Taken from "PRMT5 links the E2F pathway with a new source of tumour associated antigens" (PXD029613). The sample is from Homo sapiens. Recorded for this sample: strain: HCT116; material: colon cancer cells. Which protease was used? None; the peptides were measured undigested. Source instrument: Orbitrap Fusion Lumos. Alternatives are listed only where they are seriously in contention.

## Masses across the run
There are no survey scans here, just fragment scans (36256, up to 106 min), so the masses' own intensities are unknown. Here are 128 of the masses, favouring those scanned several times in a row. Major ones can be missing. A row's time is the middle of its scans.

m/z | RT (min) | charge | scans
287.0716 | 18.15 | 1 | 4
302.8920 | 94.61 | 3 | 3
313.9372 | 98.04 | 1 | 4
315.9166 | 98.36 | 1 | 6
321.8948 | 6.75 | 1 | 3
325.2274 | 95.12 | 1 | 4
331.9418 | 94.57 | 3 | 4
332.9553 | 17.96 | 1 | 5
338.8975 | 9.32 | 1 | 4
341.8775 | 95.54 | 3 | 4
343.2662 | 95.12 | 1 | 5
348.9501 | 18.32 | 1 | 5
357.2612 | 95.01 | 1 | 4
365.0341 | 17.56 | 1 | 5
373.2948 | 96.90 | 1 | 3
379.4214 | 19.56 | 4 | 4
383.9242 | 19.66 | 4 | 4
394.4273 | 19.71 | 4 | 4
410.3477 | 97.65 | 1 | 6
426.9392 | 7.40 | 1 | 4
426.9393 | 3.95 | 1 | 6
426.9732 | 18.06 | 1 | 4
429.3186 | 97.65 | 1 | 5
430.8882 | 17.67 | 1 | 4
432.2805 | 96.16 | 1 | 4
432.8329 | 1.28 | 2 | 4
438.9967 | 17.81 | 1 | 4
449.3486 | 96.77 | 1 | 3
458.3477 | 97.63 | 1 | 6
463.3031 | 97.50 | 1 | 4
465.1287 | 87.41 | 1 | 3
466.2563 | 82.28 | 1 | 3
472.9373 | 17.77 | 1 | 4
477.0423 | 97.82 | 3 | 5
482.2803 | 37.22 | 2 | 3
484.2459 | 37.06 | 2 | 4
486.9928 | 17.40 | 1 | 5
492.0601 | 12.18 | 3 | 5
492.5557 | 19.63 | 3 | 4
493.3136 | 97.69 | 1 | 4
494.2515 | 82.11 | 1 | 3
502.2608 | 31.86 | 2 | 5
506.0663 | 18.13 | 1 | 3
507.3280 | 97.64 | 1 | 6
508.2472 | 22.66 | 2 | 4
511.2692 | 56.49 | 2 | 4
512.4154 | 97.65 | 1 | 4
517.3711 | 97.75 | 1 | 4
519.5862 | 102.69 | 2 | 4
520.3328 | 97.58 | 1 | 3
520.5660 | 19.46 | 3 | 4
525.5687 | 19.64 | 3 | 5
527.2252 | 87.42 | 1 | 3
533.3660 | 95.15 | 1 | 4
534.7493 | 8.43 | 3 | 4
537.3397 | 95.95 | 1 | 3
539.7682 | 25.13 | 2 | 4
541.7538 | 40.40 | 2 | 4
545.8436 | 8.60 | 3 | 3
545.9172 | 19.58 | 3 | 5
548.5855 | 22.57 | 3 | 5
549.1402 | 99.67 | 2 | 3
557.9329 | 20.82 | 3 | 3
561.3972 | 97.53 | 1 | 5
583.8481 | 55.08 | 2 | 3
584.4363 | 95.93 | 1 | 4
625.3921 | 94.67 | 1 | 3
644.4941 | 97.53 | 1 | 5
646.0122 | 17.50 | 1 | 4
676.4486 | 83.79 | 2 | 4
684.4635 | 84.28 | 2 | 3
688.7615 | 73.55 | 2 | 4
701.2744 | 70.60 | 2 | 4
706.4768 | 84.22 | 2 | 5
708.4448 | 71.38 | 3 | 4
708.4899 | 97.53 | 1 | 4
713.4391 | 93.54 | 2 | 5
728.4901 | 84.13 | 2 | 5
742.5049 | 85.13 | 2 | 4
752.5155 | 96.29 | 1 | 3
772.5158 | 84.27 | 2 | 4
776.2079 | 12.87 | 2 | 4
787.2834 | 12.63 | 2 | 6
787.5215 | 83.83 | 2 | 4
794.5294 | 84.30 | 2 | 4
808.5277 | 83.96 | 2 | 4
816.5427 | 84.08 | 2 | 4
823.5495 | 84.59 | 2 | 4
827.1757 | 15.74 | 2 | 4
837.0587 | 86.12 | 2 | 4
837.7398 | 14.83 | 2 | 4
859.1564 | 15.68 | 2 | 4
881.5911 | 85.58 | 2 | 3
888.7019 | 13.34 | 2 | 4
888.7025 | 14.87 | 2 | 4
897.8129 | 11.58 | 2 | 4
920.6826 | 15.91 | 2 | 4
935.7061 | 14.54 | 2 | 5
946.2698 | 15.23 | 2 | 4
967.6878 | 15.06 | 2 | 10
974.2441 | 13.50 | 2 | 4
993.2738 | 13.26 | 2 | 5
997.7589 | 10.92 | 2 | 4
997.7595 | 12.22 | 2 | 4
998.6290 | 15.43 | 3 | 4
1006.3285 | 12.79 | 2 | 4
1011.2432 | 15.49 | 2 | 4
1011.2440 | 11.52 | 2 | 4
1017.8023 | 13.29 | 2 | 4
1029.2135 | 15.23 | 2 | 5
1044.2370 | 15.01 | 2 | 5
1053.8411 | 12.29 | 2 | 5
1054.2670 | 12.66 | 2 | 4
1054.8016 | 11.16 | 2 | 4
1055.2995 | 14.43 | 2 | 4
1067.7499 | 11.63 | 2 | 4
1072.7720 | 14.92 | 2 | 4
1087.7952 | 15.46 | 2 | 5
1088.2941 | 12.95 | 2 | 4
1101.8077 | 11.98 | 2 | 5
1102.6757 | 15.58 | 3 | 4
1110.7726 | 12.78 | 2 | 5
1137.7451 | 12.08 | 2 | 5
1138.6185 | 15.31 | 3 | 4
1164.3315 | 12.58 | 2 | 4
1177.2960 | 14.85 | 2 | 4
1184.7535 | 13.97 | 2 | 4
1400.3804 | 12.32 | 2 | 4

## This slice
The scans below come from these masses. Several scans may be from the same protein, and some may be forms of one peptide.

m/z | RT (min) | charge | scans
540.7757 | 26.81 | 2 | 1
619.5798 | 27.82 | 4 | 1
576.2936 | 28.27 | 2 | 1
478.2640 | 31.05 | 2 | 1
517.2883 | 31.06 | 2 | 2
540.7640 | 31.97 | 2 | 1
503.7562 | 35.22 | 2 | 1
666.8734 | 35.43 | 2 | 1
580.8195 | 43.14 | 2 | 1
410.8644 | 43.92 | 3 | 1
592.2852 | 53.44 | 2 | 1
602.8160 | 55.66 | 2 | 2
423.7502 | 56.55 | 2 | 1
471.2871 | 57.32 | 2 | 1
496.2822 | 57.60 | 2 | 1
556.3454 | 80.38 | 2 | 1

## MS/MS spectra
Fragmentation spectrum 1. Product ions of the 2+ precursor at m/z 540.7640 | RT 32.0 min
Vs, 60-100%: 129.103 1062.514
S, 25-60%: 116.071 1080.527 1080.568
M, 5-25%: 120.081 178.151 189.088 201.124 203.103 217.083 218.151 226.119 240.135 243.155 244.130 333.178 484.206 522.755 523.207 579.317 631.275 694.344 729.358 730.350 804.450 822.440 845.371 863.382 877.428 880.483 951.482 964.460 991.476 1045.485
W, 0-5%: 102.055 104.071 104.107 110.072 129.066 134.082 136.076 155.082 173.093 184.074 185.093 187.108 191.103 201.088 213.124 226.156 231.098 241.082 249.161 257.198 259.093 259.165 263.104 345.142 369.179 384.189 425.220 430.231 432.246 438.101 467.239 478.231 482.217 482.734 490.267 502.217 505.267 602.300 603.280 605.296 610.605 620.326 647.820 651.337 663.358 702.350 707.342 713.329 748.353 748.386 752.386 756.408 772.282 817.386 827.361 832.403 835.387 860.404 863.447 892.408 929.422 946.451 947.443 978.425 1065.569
Proposed peptide: EEKDFVDKA, firm
Fragment ions:
m/z 1080.527: precursor
m/z 822.440: y_7
m/z 991.476: b_8
m/z 845.371: b_7-H2O
m/z 694.344: y_6
m/z 484.206: b_4-H2O
m/z 631.275: b_5-H2O
m/z 730.350: b_6-H2O
m/z 863.382: b_7
m/z 120.081: imm F
m/z 218.151: y_2
m/z 579.317: y_5
m/z 951.482: y_8
m/z 333.178: y_3
m/z 201.124: y_2-NH3
m/z 231.098: a_2
m/z 102.055: a_1
m/z 502.217: b_4
m/z 490.267: int KDFV
m/z 432.246: y_4
m/z 467.239: y_8-H2O²⁺
m/z 369.179: b_3-H2O
m/z 241.082: b_2-H2O
m/z 748.353: b_6
m/z 835.387: a_7
m/z 259.093: b_2

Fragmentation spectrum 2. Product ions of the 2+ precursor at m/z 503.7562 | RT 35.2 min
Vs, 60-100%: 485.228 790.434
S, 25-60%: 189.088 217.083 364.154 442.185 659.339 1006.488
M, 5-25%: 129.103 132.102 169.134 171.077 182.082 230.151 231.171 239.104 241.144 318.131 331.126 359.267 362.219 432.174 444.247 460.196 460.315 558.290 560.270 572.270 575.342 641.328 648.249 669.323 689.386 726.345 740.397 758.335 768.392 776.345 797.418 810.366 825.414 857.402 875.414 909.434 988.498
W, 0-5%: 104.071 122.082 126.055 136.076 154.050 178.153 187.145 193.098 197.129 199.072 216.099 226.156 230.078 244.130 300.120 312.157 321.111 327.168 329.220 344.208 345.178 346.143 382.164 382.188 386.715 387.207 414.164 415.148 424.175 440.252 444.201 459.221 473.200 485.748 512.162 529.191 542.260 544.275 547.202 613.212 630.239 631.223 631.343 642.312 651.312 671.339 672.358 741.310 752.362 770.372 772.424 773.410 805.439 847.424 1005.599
Proposed peptide: SETNDTKVL, firm
Fragment ions:
m/z 790.434: y_7
m/z 189.088: a_2
m/z 217.083: b_2
m/z 689.386: y_6
m/z 875.414: b_8
m/z 857.402: b_8-H2O
m/z 132.102: y_1
m/z 575.342: y_5
m/z 432.174: b_4
m/z 460.315: y_4
m/z 231.171: y_2
m/z 776.345: b_7
m/z 648.249: b_6
m/z 758.335: b_7-H2O
m/z 331.126: int TND
m/z 359.267: y_3
m/z 318.131: b_3
m/z 444.247: int DTKV
m/z 630.239: b_6-H2O
m/z 414.164: b_4-H2O
m/z 847.424: a_8
m/z 547.202: b_5
m/z 329.220: int TKV
m/z 772.424: y_7-H2O
m/z 631.223: b_6-NH3
m/z 345.178: int DTK
m/z 459.221: int NDTK
m/z 529.191: b_5-H2O
m/z 199.072: b_2-H2O
m/z 415.148: b_4-NH3
m/z 672.358: y_6-NH3
m/z 327.168: int DTK-H2O
m/z 773.410: y_7-NH3
m/z 386.715: y_7-H2O²⁺
m/z 387.207: y_7-NH3²⁺
m/z 300.120: b_3-H2O

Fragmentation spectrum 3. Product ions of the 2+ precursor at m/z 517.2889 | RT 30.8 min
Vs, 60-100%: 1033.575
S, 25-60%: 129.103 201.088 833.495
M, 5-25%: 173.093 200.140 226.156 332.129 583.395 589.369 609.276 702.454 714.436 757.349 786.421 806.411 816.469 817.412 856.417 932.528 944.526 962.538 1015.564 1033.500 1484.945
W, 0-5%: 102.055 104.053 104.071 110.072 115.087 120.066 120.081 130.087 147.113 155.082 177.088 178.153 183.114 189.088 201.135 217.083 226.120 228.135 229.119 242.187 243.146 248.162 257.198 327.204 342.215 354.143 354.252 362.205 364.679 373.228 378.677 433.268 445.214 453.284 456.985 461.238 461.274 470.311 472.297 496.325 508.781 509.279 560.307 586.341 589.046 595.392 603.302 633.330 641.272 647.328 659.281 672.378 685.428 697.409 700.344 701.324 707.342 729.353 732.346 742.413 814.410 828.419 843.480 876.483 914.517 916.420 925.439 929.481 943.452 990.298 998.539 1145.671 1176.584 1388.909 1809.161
Proposed peptide: AEMLKVNKT, firm
Fragment ions:
m/z 1033.575: precursor
m/z 833.495: y_7
m/z 201.088: b_2
m/z 173.093: a_2
m/z 702.454: y_6
m/z 589.369: y_5
m/z 962.538: y_8
m/z 332.129: b_3
m/z 786.421: b_7
m/z 944.526: y_8-H2O
m/z 816.469: y_7-NH3
m/z 470.311: int KVNK
m/z 672.378: b_6
m/z 461.274: y_4
m/z 102.055: y_1-H2O
m/z 248.162: y_2
m/z 104.053: imm M
m/z 445.214: b_4
m/z 362.205: y_3
m/z 472.297: int MLKV
m/z 914.517: b_8
m/z 120.066: y_1
m/z 342.215: int KVN
m/z 508.781: precursor-NH3²⁺
m/z 373.228: int MLK
m/z 685.428: y_6-NH3

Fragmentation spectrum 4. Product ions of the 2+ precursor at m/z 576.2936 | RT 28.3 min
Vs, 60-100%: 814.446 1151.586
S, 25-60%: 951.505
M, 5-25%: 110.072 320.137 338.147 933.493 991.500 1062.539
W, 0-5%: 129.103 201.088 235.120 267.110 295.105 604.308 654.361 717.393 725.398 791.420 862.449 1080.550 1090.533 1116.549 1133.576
Proposed peptide: AEHPLSRAEAA, firm
Fragment ions:
m/z 814.446: y_8
m/z 1151.586: precursor
m/z 951.505: y_9
m/z 338.147: b_3
m/z 110.072: imm H
m/z 933.493: y_9-H2O
m/z 991.500: b_9
m/z 1062.539: b_10
m/z 320.137: b_3-H2O
m/z 717.393: y_7
m/z 1080.550: y_10
m/z 862.449: b_8
m/z 604.308: y_6
m/z 267.110: int EH
m/z 791.420: b_7
m/z 654.361: int PLSRAE
m/z 235.120: int HP
m/z 201.088: b_2

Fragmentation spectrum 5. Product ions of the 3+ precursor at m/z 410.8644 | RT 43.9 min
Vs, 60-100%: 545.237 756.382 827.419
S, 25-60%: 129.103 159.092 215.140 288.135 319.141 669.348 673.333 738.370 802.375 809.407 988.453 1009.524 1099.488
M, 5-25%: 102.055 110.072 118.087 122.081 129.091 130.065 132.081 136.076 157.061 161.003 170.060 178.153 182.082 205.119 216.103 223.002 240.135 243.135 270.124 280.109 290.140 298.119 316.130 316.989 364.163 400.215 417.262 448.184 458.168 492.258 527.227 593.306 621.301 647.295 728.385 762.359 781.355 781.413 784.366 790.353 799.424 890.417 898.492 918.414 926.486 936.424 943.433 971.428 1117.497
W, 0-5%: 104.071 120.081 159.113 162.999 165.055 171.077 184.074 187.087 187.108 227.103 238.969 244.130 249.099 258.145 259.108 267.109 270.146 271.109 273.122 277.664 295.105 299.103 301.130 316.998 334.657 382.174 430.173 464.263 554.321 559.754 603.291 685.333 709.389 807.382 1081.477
Proposed peptide: IEWEKPEHY, firm
Fragment ions:
m/z 545.237: y_4
m/z 673.333: y_5
m/z 1099.488: y_8-H2O
m/z 802.375: y_6
m/z 319.141: y_2
m/z 215.140: a_2
m/z 988.453: y_7
m/z 159.092: imm W
m/z 110.072: imm H
m/z 136.076: imm Y
m/z 364.163: int PEH
m/z 784.366: y_6-H2O
m/z 1117.497: y_8
m/z 243.135: b_2
m/z 182.082: y_1
m/z 448.184: y_3
m/z 971.428: y_7-NH3
m/z 492.258: int KPEH
m/z 527.227: y_4-H2O
m/z 102.055: imm E
m/z 273.122: y_4²⁺
m/z 430.173: y_3-H2O
m/z 301.130: y_2-H2O

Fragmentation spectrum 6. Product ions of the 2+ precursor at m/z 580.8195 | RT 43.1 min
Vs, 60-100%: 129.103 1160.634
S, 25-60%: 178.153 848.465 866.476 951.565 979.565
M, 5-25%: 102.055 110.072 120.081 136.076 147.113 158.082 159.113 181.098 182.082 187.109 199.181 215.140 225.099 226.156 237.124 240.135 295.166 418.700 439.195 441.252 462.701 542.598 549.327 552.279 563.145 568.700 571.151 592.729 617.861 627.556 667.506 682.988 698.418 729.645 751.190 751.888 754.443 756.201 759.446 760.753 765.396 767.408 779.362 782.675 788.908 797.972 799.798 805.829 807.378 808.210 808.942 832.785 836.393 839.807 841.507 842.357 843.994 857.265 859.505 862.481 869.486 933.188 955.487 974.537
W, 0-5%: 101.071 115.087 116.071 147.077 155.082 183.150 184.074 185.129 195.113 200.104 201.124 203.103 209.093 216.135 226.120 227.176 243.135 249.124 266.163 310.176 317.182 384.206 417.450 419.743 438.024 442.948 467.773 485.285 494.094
Proposed peptide: VSDHISKVLY, firm
Fragment ions:
m/z 1160.634: precursor
m/z 979.565: b_9
m/z 951.565: a_9
m/z 866.476: b_8
m/z 848.465: b_8-H2O
m/z 136.076: imm Y
m/z 110.072: imm H
m/z 767.408: b_7
m/z 295.166: y_2
m/z 552.279: b_5
m/z 159.113: a_2
m/z 974.537: y_8
m/z 182.082: y_1
m/z 439.195: b_4
m/z 859.505: y_7
m/z 187.109: b_2
m/z 384.206: b_7²⁺

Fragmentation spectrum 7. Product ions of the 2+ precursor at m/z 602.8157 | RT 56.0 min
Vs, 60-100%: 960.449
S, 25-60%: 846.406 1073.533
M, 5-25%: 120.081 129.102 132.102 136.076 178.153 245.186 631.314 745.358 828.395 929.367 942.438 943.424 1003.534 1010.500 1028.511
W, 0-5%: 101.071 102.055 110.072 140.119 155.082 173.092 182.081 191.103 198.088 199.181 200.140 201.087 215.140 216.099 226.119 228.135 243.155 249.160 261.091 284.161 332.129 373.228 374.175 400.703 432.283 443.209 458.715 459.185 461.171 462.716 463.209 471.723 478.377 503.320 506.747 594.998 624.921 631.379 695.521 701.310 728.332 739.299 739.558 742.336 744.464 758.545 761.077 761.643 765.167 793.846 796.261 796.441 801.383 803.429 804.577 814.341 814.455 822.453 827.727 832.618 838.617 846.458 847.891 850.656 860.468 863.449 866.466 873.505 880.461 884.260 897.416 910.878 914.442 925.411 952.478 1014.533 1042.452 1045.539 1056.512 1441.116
Proposed peptide: KMLEENTNIL, firm
Fragment ions:
m/z 960.449: b_8
m/z 1073.533: b_9
m/z 846.406: b_7
m/z 943.424: b_8-NH3
m/z 828.395: b_7-H2O
m/z 745.358: b_6
m/z 942.438: b_8-H2O
m/z 245.186: y_2
m/z 132.102: y_1
m/z 631.314: b_5
m/z 471.723: b_8-H2O²⁺
m/z 373.228: b_3
m/z 728.332: b_6-NH3
m/z 1056.512: b_9-NH3
m/z 1045.539: a_9
m/z 216.099: int NT
m/z 200.140: int NI-CO
m/z 198.088: int NT-H2O
m/z 102.055: imm E
m/z 374.175: int MLE
m/z 228.135: int NI
m/z 459.185: int ENTN

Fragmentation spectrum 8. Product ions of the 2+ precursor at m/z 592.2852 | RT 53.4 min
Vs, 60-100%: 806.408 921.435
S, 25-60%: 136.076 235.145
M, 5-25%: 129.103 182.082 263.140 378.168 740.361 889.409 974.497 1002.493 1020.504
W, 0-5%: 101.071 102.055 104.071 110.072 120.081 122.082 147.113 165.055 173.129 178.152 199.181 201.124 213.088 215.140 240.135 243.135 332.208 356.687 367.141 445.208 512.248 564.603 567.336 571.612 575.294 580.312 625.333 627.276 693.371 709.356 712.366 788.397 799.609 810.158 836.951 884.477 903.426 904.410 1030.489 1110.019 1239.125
Proposed peptide: YVDPEREIY, firm
Fragment ions:
m/z 806.408: y_6
m/z 921.435: y_7
m/z 235.145: a_2
m/z 136.076: imm Y
m/z 263.140: b_2
m/z 1020.504: y_8
m/z 889.409: b_7
m/z 1002.493: b_8
m/z 974.497: a_8
m/z 378.168: b_3
m/z 182.082: y_1
m/z 625.333: int PEREI
m/z 709.356: y_5
m/z 102.055: imm E
m/z 580.312: y_4
m/z 215.140: int EI-CO
m/z 903.426: y_7-H2O
m/z 512.248: int PERE
m/z 904.410: y_7-NH3
m/z 445.208: b_7²⁺
m/z 213.088: int DP
m/z 243.135: int EI
m/z 788.397: y_6-H2O

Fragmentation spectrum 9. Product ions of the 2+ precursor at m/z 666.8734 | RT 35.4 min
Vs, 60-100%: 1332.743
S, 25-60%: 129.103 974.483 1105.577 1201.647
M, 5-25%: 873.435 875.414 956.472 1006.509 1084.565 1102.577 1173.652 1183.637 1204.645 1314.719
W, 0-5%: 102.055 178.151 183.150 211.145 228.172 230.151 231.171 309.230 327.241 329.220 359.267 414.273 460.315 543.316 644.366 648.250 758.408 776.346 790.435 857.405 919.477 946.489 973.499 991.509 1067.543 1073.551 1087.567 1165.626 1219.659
Against scan 2, this peptide measures about 326.23 Da heavier. Shared peaks include scan 2's y_2, y_3, y_4 and y_7. Shifted by that mass: scan 2's b_2 to 543.316 (b_5 here), b_3 to 644.366 (b_6 here), b_4 to 758.408 (b_7 here), b_5 to 873.435 (b_8 here), b_6 to 974.483 (b_9 here).
Proposed peptide: KVVSETNDTKVL, firm
Fragment ions:
m/z 1332.743: precursor
m/z 1201.647: b_11
m/z 974.483: b_9
m/z 1105.577: y_10
m/z 1102.577: b_10
m/z 873.435: b_8
m/z 1183.637: b_11-H2O
m/z 1006.509: y_9
m/z 1204.645: y_11
m/z 1173.652: a_11
m/z 956.472: b_9-H2O
m/z 1084.565: b_10-H2O
m/z 327.241: b_3
m/z 460.315: y_4
m/z 231.171: y_2
m/z 228.172: b_2
m/z 230.151: int TK
m/z 543.316: b_5
m/z 790.435: y_7
m/z 359.267: y_3
m/z 919.477: y_8
m/z 946.489: a_9
m/z 1087.567: y_10-H2O
m/z 758.408: b_7
m/z 309.230: b_3-H2O
m/z 644.366: b_6
m/z 414.273: b_4
m/z 102.055: imm E
m/z 211.145: b_2-NH3
m/z 329.220: int TKV

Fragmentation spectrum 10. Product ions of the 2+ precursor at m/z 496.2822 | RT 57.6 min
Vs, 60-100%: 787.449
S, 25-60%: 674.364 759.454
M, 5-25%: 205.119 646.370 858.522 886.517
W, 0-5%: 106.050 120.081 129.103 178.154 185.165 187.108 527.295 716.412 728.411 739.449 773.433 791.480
Proposed peptide: AERVAFLVS, firm
Fragment ions:
m/z 787.449: b_7
m/z 674.364: b_6
m/z 759.454: a_7
m/z 886.517: b_8
m/z 205.119: y_2
m/z 646.370: a_6
m/z 858.522: a_8
m/z 527.295: b_5
m/z 120.081: imm F
m/z 106.050: y_1
m/z 791.480: y_7
m/z 187.108: y_2-H2O

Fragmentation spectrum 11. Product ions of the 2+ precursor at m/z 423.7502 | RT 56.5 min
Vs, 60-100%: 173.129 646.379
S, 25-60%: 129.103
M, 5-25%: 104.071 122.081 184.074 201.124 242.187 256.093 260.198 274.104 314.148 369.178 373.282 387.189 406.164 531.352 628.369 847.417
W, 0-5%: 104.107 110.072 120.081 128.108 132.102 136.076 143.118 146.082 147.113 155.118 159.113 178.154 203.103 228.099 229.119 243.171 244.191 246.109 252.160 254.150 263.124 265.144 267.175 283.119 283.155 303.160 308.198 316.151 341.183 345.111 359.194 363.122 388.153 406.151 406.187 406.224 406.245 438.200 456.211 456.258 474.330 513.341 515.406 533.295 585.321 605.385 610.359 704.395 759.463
Proposed peptide: SLDGTIKL, firm
Fragment ions:
m/z 173.129: a_2
m/z 646.379: y_6
m/z 260.198: y_2
m/z 201.124: b_2
m/z 531.352: y_5
m/z 274.104: int DGT
m/z 628.369: y_6-H2O
m/z 256.093: int DGT-H2O
m/z 373.282: y_3
m/z 242.187: y_2-H2O
m/z 387.189: int LDGT
m/z 759.463: y_7
m/z 316.151: b_3
m/z 513.341: y_5-H2O
m/z 243.171: y_2-NH3
m/z 456.211: b_5-H2O
m/z 132.102: y_1
m/z 474.330: y_4
m/z 229.119: int LD

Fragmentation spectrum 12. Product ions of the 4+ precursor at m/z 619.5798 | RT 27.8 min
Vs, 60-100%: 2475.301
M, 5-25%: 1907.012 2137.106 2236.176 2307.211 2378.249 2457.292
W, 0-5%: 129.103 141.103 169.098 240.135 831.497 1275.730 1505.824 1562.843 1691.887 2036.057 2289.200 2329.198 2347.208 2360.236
Proposed peptide: PAAVTESKEGTEASASKGLEKKEK, firm
Fragment ions:
m/z 2475.301: precursor
m/z 2307.211: y_22
m/z 2378.249: y_23
m/z 2137.106: y_20
m/z 2236.176: y_21
m/z 1907.012: y_18
m/z 1691.887: y_16
m/z 1562.843: y_15
m/z 2289.200: y_22-H2O
m/z 2360.236: y_23-H2O
m/z 831.497: y_7
m/z 2036.057: y_19
m/z 240.135: b_3
m/z 129.103: y_1-H2O
m/z 2329.198: b_23
m/z 169.098: b_2
m/z 141.103: a_2
m/z 1275.730: y_12
m/z 1505.824: y_14

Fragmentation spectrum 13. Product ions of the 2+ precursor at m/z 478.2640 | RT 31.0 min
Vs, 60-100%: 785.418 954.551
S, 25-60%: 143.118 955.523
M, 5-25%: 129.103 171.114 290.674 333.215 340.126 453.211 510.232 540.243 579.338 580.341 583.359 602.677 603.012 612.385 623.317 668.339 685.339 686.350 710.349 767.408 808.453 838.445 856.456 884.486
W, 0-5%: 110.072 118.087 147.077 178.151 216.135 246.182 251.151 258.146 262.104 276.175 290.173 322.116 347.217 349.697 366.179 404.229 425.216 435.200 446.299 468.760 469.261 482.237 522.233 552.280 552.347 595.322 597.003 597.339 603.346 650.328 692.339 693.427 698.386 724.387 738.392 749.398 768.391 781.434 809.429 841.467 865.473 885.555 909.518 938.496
Proposed peptide: AVSDHISKV, firm
Fragment ions:
m/z 785.418: y_7
m/z 955.523: precursor
m/z 143.118: a_2
m/z 884.486: y_8
m/z 453.211: int SDHI
m/z 767.408: y_7-H2O
m/z 171.114: b_2
m/z 583.359: y_5
m/z 340.126: int SDH
m/z 838.445: b_8
m/z 710.349: b_7
m/z 623.317: b_6
m/z 510.232: b_5
m/z 333.215: y_3
m/z 698.386: y_6
m/z 446.299: y_4
m/z 469.261: precursor-H2O²⁺
m/z 246.182: y_2
m/z 482.237: a_5
m/z 595.322: a_6
m/z 118.087: y_1
m/z 216.135: int SK
m/z 110.072: imm H
m/z 692.339: b_7-H2O
m/z 251.151: int HI
m/z 258.146: b_3
m/z 768.391: y_7-NH3
m/z 349.697: y_6²⁺
m/z 322.116: int SDH-H2O
m/z 366.179: int DHI

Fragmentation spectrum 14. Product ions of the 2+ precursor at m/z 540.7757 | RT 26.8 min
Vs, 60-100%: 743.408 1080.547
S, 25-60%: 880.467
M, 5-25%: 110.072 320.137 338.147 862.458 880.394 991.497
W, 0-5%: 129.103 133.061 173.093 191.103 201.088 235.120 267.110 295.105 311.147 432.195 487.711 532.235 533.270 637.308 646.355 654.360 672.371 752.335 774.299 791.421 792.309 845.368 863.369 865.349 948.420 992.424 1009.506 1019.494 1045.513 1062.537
Compared with scan 4, this peptide measures about 71.04 Da lighter. Recurring here: scan 4's b_2, b_3, b_7, b_8 and b_9. Moved by the same mass: that scan's y_6 to 533.270 (y_5 here), y_7 to 646.355 (y_6 here), y_8 to 743.408 (y_7 here), y_9 to 880.467 (y_8 here), y_10 to 1009.506 (y_9 here).
Proposed peptide: AEHPLSRAEA, firm
Fragment ions:
m/z 743.408: y_7
m/z 1080.547: precursor
m/z 880.467: y_8
m/z 338.147: b_3
m/z 862.458: b_8
m/z 110.072: imm H
m/z 991.497: b_9
m/z 320.137: b_3-H2O
m/z 1009.506: y_9
m/z 646.355: y_6
m/z 173.093: a_2
m/z 201.088: b_2
m/z 533.270: y_5
m/z 267.110: int EH
m/z 791.421: b_7
m/z 654.360: int PLSRAE
m/z 235.120: int HP

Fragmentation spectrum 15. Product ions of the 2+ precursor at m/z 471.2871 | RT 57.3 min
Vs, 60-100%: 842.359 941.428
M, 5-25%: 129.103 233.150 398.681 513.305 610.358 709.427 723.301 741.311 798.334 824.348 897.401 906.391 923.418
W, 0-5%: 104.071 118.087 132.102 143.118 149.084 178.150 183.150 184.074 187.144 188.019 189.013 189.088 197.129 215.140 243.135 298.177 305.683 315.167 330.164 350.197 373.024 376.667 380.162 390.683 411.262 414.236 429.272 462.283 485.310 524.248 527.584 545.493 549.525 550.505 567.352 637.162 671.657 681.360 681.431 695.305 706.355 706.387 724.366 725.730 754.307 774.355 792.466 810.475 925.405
Proposed peptide: KADVVPVTL, firm
Fragment ions:
m/z 513.305: b_5
m/z 709.427: b_7
m/z 233.150: y_2
m/z 610.358: b_6
m/z 810.475: b_8
m/z 485.310: a_5
m/z 132.102: y_1
m/z 792.466: b_8-H2O
m/z 305.683: b_6²⁺
m/z 414.236: b_4
m/z 429.272: y_4
m/z 411.262: y_4-H2O
m/z 462.283: precursor-H2O²⁺
m/z 298.177: int PVT
m/z 215.140: y_2-H2O
m/z 681.431: a_7
m/z 315.167: b_3

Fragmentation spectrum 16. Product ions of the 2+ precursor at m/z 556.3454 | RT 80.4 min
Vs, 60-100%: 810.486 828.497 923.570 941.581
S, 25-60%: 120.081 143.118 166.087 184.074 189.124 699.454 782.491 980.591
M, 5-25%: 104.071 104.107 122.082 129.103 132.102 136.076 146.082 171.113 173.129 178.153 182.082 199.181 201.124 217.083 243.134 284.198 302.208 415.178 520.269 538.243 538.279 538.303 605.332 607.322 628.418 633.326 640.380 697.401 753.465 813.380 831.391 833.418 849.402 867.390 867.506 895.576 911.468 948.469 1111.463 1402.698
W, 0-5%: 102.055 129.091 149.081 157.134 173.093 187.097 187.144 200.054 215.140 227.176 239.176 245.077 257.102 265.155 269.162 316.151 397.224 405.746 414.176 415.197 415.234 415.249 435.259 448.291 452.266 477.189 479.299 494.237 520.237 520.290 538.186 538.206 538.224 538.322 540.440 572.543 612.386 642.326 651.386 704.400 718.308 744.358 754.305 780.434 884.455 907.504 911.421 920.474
Proposed peptide: GLLEARGILGL, firm
Fragment ions:
m/z 828.497: y_8
m/z 810.486: b_8
m/z 923.570: b_9
m/z 941.581: y_9
m/z 189.124: y_2
m/z 143.118: a_2
m/z 782.491: a_8
m/z 699.454: y_7
m/z 980.591: b_10
m/z 171.113: b_2
m/z 640.380: b_6
m/z 132.102: y_1
m/z 895.576: a_9
m/z 302.208: y_3
m/z 697.401: b_7
m/z 284.198: b_3
m/z 628.418: y_6
m/z 243.134: int LE
m/z 199.181: int LL-CO
m/z 215.140: int LE-CO
m/z 102.055: imm E
m/z 405.746: b_8²⁺
m/z 227.176: int LL
m/z 612.386: a_6

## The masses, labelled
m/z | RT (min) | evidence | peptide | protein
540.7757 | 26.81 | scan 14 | AEHPLSRAEA | URB1
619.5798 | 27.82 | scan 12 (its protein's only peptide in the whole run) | PAAVTESKEGTEASASKGLEKKEK | HM13 (rests on one peptide)
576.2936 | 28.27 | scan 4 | AEHPLSRAEAA | URB1
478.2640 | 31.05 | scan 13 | AVSDHISKV | FAM120B
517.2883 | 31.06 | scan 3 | AEMLKVNKT | TMOD3
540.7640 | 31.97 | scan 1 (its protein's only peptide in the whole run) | EEKDFVDKA | ASH2L (rests on one peptide)
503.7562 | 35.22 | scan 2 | SETNDTKVL | KRT18 (or a close relative)
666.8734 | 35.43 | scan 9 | KVVSETNDTKVL | KRT18 (or a close relative)
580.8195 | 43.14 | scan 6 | VSDHISKVLY | FAM120B
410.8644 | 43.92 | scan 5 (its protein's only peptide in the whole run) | IEWEKPEHY | GEN1 (rests on one peptide)
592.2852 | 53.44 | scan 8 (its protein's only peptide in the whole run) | YVDPEREIY | PRXL2C (rests on one peptide)
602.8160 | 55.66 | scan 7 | KMLEENTNIL | TMOD3
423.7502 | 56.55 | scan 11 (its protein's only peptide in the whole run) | SLDGTIKL | WDR75 (rests on one peptide)
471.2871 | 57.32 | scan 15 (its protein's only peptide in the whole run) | KADVVPVTL | CLSPN (rests on one peptide)
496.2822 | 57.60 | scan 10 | AERVAFLVS | RTL6
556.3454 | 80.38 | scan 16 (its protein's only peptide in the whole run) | GLLEARGILGL | CDC6 (rests on one peptide)

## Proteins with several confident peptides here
- Scans 2 and 9: 2 peptides of Keratin, type I cytoskeletal 18 (KRT18, P05783). These scans cover residues 417-428 of its 430 residues.
- Scans 3 and 7: 2 peptides of Tropomodulin-3 (TMOD3, Q9NYL9). These scans cover residues 248-256 and 307-316 of its 352 residues.
- Scans 4 and 14: 2 peptides of Nucleolar pre-ribosomal-associated protein 1 (URB1, O60287). These scans cover residues 2109-2119 of its 2271 residues.
- Scans 6 and 13: 2 peptides of Constitutive coactivator of peroxisome proliferator-activated receptor gamma (FAM120B, Q96EK7). These scans cover residues 266-276 of its 910 residues.